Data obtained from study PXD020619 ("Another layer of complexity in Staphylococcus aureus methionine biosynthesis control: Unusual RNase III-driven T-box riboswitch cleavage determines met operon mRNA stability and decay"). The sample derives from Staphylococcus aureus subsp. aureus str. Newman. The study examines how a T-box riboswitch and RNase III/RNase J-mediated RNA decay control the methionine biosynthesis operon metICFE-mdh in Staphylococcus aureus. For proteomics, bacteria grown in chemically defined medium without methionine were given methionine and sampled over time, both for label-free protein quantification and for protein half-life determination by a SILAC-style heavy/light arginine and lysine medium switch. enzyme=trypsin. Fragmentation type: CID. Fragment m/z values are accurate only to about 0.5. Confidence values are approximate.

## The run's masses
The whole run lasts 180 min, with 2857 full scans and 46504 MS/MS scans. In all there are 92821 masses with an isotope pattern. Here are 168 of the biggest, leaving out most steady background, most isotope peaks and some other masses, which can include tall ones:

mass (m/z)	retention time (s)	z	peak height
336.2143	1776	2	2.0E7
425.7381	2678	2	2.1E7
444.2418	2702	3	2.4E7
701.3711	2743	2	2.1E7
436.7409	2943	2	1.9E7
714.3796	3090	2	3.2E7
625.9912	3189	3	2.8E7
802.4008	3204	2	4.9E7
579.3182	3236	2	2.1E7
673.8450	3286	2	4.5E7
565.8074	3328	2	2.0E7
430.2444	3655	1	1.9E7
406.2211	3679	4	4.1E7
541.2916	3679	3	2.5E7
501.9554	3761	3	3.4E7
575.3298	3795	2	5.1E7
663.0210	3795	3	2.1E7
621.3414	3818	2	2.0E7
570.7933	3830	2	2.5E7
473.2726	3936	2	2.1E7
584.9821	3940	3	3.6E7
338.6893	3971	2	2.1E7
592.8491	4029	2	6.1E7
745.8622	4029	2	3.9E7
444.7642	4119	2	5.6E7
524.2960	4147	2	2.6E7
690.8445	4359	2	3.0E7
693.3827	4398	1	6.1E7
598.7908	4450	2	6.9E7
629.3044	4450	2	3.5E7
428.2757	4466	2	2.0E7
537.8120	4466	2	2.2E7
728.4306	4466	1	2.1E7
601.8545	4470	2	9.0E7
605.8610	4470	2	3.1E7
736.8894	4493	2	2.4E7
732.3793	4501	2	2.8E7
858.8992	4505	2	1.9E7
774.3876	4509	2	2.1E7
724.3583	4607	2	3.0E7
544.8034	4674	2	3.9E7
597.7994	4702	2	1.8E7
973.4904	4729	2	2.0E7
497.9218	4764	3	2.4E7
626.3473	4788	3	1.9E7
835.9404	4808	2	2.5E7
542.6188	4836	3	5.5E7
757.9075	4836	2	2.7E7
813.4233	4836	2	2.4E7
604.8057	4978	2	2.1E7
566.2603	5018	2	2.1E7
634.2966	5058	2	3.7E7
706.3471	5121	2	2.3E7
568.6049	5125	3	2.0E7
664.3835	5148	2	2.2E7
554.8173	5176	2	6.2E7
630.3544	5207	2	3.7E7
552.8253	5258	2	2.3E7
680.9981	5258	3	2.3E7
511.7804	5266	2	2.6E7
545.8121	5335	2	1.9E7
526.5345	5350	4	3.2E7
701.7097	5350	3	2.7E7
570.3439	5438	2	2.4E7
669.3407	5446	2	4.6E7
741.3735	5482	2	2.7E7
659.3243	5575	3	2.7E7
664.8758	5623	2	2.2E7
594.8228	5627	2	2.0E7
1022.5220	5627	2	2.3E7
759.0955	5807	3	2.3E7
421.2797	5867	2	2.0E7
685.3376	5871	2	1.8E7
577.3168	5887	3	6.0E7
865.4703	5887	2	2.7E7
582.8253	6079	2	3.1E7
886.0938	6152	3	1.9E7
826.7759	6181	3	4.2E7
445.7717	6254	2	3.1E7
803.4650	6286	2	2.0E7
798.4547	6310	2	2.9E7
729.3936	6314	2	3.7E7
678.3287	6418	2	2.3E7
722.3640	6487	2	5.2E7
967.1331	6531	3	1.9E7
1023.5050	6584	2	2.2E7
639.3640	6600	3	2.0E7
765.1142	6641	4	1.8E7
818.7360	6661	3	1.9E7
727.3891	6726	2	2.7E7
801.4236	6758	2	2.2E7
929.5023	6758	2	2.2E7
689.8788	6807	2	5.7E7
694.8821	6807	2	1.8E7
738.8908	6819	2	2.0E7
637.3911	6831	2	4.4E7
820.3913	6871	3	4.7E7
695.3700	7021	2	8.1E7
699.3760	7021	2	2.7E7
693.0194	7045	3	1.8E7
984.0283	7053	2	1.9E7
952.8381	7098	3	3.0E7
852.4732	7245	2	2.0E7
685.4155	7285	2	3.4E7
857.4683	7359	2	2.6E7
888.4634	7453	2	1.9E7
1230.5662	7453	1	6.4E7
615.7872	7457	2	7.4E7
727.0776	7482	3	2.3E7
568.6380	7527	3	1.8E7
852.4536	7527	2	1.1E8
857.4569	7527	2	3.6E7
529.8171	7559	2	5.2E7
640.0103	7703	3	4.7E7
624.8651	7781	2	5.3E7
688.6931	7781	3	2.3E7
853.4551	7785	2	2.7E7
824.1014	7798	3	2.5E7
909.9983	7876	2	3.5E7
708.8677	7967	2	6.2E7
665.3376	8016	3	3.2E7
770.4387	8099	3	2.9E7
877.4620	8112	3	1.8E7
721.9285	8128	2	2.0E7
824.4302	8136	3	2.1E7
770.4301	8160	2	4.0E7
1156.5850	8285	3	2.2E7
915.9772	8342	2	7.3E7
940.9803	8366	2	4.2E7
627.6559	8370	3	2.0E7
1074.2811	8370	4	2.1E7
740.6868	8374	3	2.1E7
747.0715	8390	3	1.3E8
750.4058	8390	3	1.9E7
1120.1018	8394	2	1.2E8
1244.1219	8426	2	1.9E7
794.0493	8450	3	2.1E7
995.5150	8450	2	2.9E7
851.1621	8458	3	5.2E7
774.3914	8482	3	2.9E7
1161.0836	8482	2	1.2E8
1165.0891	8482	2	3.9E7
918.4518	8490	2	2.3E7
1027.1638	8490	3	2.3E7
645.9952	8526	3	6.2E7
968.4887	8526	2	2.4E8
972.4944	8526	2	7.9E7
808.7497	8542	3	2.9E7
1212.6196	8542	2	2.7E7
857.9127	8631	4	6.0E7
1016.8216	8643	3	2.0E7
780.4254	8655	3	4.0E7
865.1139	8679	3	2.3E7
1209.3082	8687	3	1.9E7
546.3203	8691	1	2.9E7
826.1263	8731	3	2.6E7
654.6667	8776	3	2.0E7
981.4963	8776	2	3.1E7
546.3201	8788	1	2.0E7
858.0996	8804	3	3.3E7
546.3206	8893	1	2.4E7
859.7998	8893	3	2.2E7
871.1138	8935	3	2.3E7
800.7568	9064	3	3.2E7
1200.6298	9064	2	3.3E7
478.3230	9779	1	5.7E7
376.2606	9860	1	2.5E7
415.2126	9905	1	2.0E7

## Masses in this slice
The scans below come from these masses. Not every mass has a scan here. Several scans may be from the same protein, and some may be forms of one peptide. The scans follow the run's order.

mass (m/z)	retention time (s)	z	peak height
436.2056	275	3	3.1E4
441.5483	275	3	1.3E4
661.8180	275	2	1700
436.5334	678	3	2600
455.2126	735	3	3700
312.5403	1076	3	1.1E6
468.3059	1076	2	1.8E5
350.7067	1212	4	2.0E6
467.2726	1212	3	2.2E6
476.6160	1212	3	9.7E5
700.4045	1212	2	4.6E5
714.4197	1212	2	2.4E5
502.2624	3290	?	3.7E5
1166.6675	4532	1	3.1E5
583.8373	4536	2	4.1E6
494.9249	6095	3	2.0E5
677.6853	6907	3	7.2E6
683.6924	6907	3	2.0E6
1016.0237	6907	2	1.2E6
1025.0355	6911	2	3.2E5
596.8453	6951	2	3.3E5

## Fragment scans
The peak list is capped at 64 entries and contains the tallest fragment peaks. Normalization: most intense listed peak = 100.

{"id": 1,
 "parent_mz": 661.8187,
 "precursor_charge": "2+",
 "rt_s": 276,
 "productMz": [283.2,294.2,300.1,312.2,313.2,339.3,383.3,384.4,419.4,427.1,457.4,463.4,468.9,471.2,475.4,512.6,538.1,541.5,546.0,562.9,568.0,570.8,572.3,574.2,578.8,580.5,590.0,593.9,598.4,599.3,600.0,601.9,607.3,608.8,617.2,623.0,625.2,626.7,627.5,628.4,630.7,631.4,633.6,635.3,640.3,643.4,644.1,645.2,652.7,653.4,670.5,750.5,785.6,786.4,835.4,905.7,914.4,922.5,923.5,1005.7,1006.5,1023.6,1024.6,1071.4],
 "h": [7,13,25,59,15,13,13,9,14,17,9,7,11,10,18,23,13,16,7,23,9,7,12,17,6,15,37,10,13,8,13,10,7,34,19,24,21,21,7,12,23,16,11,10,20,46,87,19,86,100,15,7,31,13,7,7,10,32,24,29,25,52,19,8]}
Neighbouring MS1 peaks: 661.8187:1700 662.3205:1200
Fragment annotation:
mz,ion
541.5,y5
670.5,y6 +E
785.6,y7 +D
922.5,y8 +H
1023.6,y9 +T
512.6,y9++
580.5,y10++ +K(+8.01)
300.1,b2 +YK(+8.01)
283.2,b2-NH3
383.3,b3-H2O
635.3,b5-H2O
652.7,precursor-H2O++
786.4,y7 isotope
923.5,y8 isotope
1024.6,y9 isotope
Sequence: YK(+8.01)THDENNSAK(+8.01) (confident)

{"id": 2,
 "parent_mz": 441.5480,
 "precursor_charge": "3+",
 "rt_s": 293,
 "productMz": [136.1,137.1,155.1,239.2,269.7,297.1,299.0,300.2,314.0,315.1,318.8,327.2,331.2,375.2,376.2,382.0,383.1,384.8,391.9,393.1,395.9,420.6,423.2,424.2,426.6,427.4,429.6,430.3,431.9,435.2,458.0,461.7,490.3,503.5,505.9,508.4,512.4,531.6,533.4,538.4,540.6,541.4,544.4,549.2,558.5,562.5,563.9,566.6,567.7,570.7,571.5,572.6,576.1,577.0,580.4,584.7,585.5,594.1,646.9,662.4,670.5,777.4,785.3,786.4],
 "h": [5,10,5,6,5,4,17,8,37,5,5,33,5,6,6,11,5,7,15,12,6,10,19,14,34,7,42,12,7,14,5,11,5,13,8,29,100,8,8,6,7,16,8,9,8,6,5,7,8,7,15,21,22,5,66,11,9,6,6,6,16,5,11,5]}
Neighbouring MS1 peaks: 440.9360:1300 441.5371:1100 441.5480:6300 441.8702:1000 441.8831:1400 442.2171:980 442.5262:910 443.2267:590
The same neutral mass as scan 1, in a different charge state and at about the same time. Shared peaks include that scan's y5, y6, y7, y9++ and y10++.
Fragment annotation:
mz,ion
155.1,y1 +K(+8.01)
541.4,y5
670.5,y6 +E
785.3,y7 +D
461.7,y8++ +H
512.4,y9++ +T
580.4,y10++ +K(+8.01)
538.4,b4
327.2,b5++ +D
391.9,b6++ +E
505.9,b8++ +NN
549.2,b9++ +S
584.7,b10++ +A
137.1,y1-H2O
503.5,y9-H2O++
571.5,y10-H2O++
786.4,y7 isotope
Sequence: YK(+8.01)THDENNSAK(+8.01) (confident)

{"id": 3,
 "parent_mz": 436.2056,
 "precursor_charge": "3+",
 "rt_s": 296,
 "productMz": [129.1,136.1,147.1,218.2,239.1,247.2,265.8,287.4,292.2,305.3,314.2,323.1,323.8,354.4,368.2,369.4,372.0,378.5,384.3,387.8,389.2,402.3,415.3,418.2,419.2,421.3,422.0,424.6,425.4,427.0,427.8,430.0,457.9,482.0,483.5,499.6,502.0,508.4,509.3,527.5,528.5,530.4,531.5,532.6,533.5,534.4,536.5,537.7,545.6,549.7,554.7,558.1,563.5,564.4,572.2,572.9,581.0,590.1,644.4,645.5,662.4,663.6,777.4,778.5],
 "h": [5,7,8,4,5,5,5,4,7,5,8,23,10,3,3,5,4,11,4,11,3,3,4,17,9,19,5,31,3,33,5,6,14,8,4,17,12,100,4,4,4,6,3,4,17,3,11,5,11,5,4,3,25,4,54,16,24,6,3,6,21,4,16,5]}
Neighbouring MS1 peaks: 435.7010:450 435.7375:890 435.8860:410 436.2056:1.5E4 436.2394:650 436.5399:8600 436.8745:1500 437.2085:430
Fragment annotation:
mz,ion
147.1,y1 +K
218.2,y2 +A
305.3,y3 +S
533.5,y5 +NN
662.4,y6 +E
777.4,y7 +D
457.9,y8++ +H
508.4,y9++ +T
572.2,y10++ +K
292.2,b2 +YK
530.4,b4 +TH
502.0,b8++
545.6,b9++ +S
581.0,b10++ +A
563.5,y10-H2O++
536.5,b9-H2O++
387.8,b6++ or b10+++
534.4,y5 isotope
663.6,y6 isotope
778.5,y7 isotope
Sequence: YKTHDENNSAK (confident)

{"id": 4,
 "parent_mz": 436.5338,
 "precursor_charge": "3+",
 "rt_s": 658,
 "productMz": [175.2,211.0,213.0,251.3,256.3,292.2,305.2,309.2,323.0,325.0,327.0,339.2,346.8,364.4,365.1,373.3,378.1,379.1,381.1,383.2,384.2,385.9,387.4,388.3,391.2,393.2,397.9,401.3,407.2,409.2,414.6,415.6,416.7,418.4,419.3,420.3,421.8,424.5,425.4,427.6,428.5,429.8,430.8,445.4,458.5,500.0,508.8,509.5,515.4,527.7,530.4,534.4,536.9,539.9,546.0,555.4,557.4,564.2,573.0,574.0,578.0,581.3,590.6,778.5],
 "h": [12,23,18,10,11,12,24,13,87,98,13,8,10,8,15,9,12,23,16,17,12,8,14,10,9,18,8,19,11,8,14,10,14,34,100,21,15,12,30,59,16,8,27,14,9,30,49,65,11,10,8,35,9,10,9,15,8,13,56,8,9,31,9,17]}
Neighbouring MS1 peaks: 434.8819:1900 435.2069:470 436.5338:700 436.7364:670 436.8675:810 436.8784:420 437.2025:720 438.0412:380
Relative to scan 3, the neutral mass is about 0.98 Da heavier. Shared peaks include that scan's b2, b4, b9++, b10++, y3 and y9++.
Fragment annotation:
mz,ion
305.2,y3 +SAK
419.3,y4 +N
534.4,y5 +N(+0.98)
778.5,y7 +DE
458.5,y8++ +H
508.8,y9++ +T
573.0,y10++ +K
292.2,b2 +YK
393.2,b3 +T
530.4,b4 +H
445.4,b7++ +DEN(+0.98)
546.0,b9++ +NS
364.4,b9+++
581.3,b10++ +A
430.8,precursor-H2O+++
420.3,y4 isotope
Sequence: YKTHDEN(+0.98)NSAK (fairly confident) or YKTHDENN(+0.98)SAK (doubtful)

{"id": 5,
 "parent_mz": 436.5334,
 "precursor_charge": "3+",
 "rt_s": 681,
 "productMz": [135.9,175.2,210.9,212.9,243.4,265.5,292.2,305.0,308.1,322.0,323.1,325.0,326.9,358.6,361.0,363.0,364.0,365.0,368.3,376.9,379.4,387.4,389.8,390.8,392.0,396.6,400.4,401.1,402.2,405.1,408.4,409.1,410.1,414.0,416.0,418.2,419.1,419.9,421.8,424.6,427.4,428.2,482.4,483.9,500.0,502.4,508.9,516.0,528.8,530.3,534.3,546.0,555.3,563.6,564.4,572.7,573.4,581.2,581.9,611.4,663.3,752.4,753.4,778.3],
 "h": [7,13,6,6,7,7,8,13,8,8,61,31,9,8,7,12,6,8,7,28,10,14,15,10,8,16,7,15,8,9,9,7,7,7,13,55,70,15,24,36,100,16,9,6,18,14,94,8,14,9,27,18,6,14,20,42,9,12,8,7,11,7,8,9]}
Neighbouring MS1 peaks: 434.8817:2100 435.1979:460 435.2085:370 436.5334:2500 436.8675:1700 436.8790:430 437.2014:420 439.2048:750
The same precursor as scan 4 and at about the same time. Recurring here: scan 4's b4, b9++, b10++, y4, y5, y7, y9++ and y10++.
Fragment annotation:
mz,ion
419.1,y4
534.3,y5 +N(+0.98)
663.3,y6 +E
778.3,y7 +D
389.8,y7++
508.9,y9++ +TH
572.7,y10++ +K
292.2,b2 +YK
530.3,b4 +TH
323.1,b5++ +D
502.4,b8++ +EN(+0.98)N
546.0,b9++ +S
581.2,b10++ +A
Sequence: YKTHDEN(+0.98)NSAK (leaning) or YKTHDENN(+0.98)SAK (doubtful)

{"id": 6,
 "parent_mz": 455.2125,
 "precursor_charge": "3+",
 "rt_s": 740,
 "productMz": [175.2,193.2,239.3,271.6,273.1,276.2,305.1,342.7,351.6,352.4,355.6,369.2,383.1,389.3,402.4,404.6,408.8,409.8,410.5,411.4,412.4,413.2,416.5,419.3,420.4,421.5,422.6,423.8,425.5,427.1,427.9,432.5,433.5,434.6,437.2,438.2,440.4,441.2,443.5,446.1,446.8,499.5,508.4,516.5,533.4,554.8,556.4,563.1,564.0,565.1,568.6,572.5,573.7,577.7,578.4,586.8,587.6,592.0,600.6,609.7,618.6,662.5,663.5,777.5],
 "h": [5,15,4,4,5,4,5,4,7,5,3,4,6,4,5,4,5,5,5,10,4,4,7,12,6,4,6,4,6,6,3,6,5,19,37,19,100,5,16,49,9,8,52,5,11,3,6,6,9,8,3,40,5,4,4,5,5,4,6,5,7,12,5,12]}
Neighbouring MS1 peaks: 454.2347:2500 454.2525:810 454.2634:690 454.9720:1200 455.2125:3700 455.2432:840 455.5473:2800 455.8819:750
Relative to scan 3, this peptide measures about 57.02 Da heavier. Recurring here: scan 3's y5, y6, y7, y9++ and y10++.
Fragment annotation:
mz,ion
419.3,y4
533.4,y5 +N
662.5,y6 +E
777.5,y7 +D
508.4,y9++ +TH
572.5,y10++ +K
193.2,a1
663.5,y6 isotope
Sequence: (+57.02)-YKTHDENNSAK (leaning) or YK(+57.02)THDENNSAK (doubtful)

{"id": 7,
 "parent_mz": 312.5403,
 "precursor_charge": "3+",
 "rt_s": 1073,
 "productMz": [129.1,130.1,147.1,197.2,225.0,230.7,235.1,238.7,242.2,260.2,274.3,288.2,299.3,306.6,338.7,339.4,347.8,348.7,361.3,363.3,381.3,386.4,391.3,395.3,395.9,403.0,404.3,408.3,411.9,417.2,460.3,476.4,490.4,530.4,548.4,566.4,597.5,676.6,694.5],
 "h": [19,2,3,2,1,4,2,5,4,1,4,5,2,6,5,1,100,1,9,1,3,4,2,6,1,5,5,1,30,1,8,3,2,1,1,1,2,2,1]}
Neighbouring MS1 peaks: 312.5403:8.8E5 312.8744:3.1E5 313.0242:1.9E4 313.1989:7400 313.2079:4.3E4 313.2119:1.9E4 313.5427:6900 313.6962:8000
Fragment annotation:
mz,ion
147.1,y1 +K
361.3,y3 +TI
460.3,y4 +V
230.7,y4++
597.5,y5 +H
299.3,y5++
347.8,y6++ +P
411.9,y7++ +K
476.4,b4
238.7,b4++
288.2,b5++ +V
395.3,b7++ +TI
129.1,y1-H2O
Sequence: IKPHVTIK (confident)

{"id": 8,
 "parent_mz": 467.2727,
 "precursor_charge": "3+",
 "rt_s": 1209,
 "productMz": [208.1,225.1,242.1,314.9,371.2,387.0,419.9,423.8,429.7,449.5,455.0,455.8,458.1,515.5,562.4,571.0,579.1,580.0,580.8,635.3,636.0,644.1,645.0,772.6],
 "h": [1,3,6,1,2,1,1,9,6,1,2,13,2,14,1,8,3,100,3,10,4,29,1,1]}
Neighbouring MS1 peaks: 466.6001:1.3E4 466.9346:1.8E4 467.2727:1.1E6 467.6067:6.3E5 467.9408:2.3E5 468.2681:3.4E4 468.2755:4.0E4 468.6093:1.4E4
Fragment annotation:
mz,ion
772.6,y7
515.5,y9++ +TR
580.0,y10++ +E
644.1,y11++ +Q
429.7,y11+++
242.1,b2 +IQ
455.8,y8-H2O++
571.0,y10-H2O++
423.8,y11-H2O+++
225.1,b2-NH3
635.3,y11-H2O++ or y11-NH3++
Sequence: IQETRPLSATKR (fairly confident)

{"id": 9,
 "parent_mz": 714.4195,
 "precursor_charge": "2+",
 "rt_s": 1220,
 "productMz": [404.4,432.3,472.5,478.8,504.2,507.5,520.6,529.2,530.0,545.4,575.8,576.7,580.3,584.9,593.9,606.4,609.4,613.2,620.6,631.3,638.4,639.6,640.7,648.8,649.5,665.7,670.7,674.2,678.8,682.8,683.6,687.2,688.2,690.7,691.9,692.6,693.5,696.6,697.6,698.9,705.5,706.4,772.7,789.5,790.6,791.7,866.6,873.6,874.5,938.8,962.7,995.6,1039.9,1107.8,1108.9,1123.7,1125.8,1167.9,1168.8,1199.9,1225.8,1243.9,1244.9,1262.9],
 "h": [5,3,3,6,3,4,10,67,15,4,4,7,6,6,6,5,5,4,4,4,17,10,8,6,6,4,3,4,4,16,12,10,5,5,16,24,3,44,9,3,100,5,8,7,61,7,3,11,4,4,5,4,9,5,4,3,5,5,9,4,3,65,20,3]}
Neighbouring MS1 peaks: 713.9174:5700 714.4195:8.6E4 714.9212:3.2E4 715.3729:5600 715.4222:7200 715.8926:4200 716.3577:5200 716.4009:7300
Fragment annotation:
mz,ion
580.3,y5
790.6,y7 +PL
529.2,y9++ +TR(+10.01)
472.5,b4
638.4,b5 +R(+10.01)
1107.8,b10
1243.9,b11 +K(+8.01)
404.4,y3-H2O
772.7,y7-H2O
520.6,y9-H2O++
1168.8,y10-H2O
1225.8,b11-H2O
705.5,precursor-H2O++
791.7,y7 isotope
1108.9,b10 isotope
1244.9,b11 isotope
Sequence: IQETR(+10.01)PLSATK(+8.01)R(+10.01) (confident)

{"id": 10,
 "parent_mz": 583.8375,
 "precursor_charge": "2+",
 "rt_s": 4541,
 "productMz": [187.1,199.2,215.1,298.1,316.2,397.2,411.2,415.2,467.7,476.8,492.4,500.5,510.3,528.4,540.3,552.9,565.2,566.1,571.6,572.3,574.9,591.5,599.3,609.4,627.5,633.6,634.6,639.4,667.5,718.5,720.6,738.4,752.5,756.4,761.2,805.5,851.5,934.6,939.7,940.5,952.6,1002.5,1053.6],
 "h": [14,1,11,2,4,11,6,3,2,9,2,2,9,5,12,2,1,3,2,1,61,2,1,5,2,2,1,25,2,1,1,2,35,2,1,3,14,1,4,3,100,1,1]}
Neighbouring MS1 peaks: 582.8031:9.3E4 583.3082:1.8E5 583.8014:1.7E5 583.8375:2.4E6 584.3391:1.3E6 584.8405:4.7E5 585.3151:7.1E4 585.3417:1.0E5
Fragment annotation:
mz,ion
411.2,y3 +TYK
540.3,y4 +E
639.4,y5 +V
752.5,y6 +L
851.5,y7 +V
952.6,y8 +T
476.8,y8++
215.1,b2 +TI
316.2,b3 +T
415.2,b4 +V
528.4,b5 +L
627.5,b6 +V
298.1,b3-H2O
397.2,b4-H2O
510.3,b5-H2O
609.4,b6-H2O
738.4,b7-H2O
187.1,a2
574.9,precursor-H2O++
Sequence: TITVLVETYK (confident)

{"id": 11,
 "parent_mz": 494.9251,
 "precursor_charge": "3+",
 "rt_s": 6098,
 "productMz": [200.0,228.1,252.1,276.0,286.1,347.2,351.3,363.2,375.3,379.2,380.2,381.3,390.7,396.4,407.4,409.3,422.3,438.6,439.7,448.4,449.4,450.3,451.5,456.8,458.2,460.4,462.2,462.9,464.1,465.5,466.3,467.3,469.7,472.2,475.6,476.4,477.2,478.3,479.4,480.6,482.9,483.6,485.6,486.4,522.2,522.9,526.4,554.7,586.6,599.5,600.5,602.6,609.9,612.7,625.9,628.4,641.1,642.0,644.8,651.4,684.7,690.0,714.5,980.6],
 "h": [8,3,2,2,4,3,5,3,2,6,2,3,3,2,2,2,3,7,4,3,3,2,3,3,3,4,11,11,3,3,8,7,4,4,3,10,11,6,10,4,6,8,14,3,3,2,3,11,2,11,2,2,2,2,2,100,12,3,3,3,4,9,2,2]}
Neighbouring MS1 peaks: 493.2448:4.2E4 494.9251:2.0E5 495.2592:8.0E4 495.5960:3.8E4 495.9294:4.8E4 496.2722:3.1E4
Fragment annotation:
mz,ion
469.7,y7++
526.4,y8++ +L
554.7,y9++ +G
628.4,y10++ +F
228.1,b2 +NI
375.3,b3 +F
347.2,a3
Sequence: NIFGLIDRYDEK (confident)

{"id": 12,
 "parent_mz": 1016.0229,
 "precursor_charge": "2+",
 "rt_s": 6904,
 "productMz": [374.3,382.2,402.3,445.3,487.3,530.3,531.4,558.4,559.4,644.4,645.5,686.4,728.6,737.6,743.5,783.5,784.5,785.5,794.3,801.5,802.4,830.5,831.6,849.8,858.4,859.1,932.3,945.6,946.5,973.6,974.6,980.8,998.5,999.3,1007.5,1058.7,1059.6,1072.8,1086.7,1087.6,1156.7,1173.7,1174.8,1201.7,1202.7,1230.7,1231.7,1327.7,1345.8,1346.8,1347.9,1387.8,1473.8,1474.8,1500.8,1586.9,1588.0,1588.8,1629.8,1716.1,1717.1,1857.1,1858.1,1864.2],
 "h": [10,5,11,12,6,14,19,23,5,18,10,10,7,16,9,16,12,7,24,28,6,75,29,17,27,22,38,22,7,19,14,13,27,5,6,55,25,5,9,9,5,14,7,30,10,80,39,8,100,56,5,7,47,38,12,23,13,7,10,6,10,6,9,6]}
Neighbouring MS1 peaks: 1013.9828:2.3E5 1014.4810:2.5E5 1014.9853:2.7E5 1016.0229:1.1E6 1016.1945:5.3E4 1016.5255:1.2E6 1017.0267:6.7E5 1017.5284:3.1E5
Fragment annotation:
mz,ion
402.3,y3 +QVR
531.4,y4 +E
644.4,y5 +I
743.5,y6 +V
830.5,y7 +S
945.6,y8 +D
1058.7,y9 +L
1173.7,y10 +D
1230.7,y11 +G
1345.8,y12 +D
1473.8,y13 +K
737.6,y13++
1586.9,y14 +I
794.3,y14++
1716.1,y15 +E
932.3,y16++ +F
980.8,y17++ +P
445.3,b4
558.4,b5 +I
686.4,b6 +K
801.5,b7 +D
858.4,b8 +G
973.6,b9 +D
487.3,b9++
1086.7,b10 +L
1201.7,b11 +D
1387.8,b13 +SV
1500.8,b14 +I
1629.8,b15 +E
1857.1,b17 +QV
1156.7,y10-NH3
1327.7,y12-H2O
728.6,y13-H2O++
783.5,b7-H2O
559.4,b5 isotope
645.5,y5 isotope
802.4,b7 isotope
831.6,y7 isotope
946.5,y8 isotope
974.6,b9 isotope
1059.6,y9 isotope
1174.8,y10 isotope
1202.7,b11 isotope
1231.7,y11 isotope
1346.8,y12 isotope
1474.8,y13 isotope
1588.0,y14 isotope
Sequence: APFEIKDGDLDSVIEQVR (confident)

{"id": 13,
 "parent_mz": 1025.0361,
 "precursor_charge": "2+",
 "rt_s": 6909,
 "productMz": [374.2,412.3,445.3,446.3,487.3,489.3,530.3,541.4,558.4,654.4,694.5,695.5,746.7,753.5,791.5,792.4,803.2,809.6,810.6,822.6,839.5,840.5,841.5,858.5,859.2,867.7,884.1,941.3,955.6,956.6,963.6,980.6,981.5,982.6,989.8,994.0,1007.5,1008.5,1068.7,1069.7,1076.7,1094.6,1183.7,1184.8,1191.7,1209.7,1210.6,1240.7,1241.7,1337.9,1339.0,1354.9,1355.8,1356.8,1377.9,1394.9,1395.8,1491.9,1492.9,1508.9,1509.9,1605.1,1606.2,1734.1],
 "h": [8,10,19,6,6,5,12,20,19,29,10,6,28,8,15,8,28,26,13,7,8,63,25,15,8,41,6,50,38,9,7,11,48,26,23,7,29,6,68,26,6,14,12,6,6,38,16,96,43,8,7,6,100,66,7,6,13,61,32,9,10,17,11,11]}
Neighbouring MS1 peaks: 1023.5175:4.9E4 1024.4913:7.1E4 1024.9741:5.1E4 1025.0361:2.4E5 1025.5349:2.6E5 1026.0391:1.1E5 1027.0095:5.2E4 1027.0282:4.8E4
Against scan 12, this peptide measures about 18.03 Da heavier. Recurring here: that scan's b4 and b5. Shifted by that mass, divided by the ion's charge: that scan's y13 to 1491.9, y13++ to 746.7, y14++ to 803.2, y15 to 1734.1, y16++ to 941.3.
Fragment annotation:
mz,ion
412.3,y3 +QVR(+10.01)
541.4,y4 +E
654.4,y5 +I
753.5,y6 +V
840.5,y7 +S
955.6,y8 +D
1068.7,y9 +L
1183.7,y10 +D
1240.7,y11 +G
1355.8,y12 +D
1491.9,y13 +K(+8.01)
746.7,y13++
803.2,y14++ +I
1734.1,y15 +E
867.7,y15++
941.3,y16++ +F
989.8,y17++ +P
445.3,b4
558.4,b5 +I
694.5,b6 +K(+8.01)
809.6,b7 +D
981.5,b9 +GD
1094.6,b10 +L
1209.7,b11 +D
1395.8,b13 +SV
1508.9,b14 +I
822.6,y7-H2O
858.5,y15-H2O++
980.6,y17-H2O++
791.5,b7-H2O
963.6,b9-H2O
1076.7,b10-H2O
1191.7,b11-H2O
1377.9,b13-H2O
530.3,a5
446.3,b4 isotope
695.5,b6 isotope
810.6,b7 isotope
841.5,y7 isotope
956.6,y8 isotope
982.6,b9 isotope
1069.7,y9 isotope
1184.8,y10 isotope
1210.6,b11 isotope
1241.7,y11 isotope
1356.8,y12 isotope
1492.9,y13 isotope
1509.9,b14 isotope
Sequence: APFEIK(+8.01)DGDLDSVIEQVR(+10.01) (confident)

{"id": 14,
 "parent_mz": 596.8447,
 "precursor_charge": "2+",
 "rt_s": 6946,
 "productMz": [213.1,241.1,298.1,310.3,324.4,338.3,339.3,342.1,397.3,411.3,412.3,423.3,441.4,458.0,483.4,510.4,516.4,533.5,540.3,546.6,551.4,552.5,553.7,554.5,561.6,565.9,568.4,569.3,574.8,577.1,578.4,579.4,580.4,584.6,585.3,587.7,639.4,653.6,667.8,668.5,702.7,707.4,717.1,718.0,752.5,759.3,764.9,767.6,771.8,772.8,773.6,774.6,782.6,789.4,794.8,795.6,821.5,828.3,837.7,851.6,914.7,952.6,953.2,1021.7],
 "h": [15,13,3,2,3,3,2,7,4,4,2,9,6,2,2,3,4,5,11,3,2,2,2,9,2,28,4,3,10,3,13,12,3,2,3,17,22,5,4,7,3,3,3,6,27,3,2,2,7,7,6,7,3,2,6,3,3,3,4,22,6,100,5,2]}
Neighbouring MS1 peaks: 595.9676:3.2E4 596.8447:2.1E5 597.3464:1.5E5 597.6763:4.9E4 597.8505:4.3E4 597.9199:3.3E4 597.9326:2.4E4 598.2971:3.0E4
Compared with scan 10, the neutral mass is about 26.01 Da heavier. The peaks in common include that scan's y3, y4, y5, y6, y7 and y8. Shifted by that mass: that scan's b2 to 241.1, b4 to 441.4, b5 to 554.5, b6 to 653.6.
Fragment annotation:
mz,ion
310.3,y2 +YK
411.3,y3 +T
540.3,y4 +E
639.4,y5 +V
752.5,y6 +L
851.6,y7 +V
952.6,y8 +T
241.1,b2 +(+26.02)-TI
441.4,b4 +TV
554.5,b5 +L
653.6,b6 +V
782.6,b7 +E
324.4,b3-H2O
423.3,b4-H2O
213.1,a2
587.7,precursor-H2O++
Sequence: (+26.02)-TITVLVETYK (leaning)

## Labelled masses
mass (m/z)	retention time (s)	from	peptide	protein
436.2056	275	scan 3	YKTHDENNSAK	rpsQ
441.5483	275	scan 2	YK(+8.01)THDENNSAK(+8.01)	rpsQ
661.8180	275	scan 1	YK(+8.01)THDENNSAK(+8.01)	rpsQ
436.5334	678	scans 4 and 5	YKTHDEN(+0.98)NSAK (site uncertain)	rpsQ
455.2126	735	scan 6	(+57.02)-YKTHDENNSAK (uncertain)	rpsQ, if the peptide is right
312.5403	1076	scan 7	IKPHVTIK	NWMN_0885 (or a close relative)
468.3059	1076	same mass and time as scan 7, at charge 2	IKPHVTIK	NWMN_0885 (or a close relative)
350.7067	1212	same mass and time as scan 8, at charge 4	IQETRPLSATKR	rpsQ
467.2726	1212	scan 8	IQETRPLSATKR	rpsQ
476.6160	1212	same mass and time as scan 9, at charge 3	IQETR(+10.01)PLSATK(+8.01)R(+10.01)	rpsQ
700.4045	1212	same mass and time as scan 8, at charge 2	IQETRPLSATKR	rpsQ
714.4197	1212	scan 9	IQETR(+10.01)PLSATK(+8.01)R(+10.01)	rpsQ
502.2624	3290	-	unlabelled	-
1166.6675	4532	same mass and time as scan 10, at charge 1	TITVLVETYK	rpsQ
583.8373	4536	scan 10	TITVLVETYK	rpsQ
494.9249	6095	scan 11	NIFGLIDRYDEK	mreC
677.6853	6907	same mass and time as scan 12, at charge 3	APFEIKDGDLDSVIEQVR	NWMN_0885
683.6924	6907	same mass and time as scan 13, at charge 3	APFEIK(+8.01)DGDLDSVIEQVR(+10.01)	NWMN_0885
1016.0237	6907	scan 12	APFEIKDGDLDSVIEQVR	NWMN_0885
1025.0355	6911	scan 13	APFEIK(+8.01)DGDLDSVIEQVR(+10.01)	NWMN_0885
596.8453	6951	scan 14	(+26.02)-TITVLVETYK (uncertain)	rpsQ, if the peptide is right

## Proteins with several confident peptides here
- Scans 1, 2, 3, 4, 5, 8, 9 and 10: 3 peptides of Small ribosomal subunit protein uS17 (rpsQ, A6QJ83). These scans cover residues 22-31, 46-56 and 63-74 of its 87 residues. Scans 6 and 14 may belong here too.
- Scans 7, 12 and 13: 2 peptides of Putative phosphoesterase NWMN_0885 (NWMN_0885, A6QFM5). These scans cover residues 31-56 of its 169 residues. 1 of the peptides could also come from a close relative.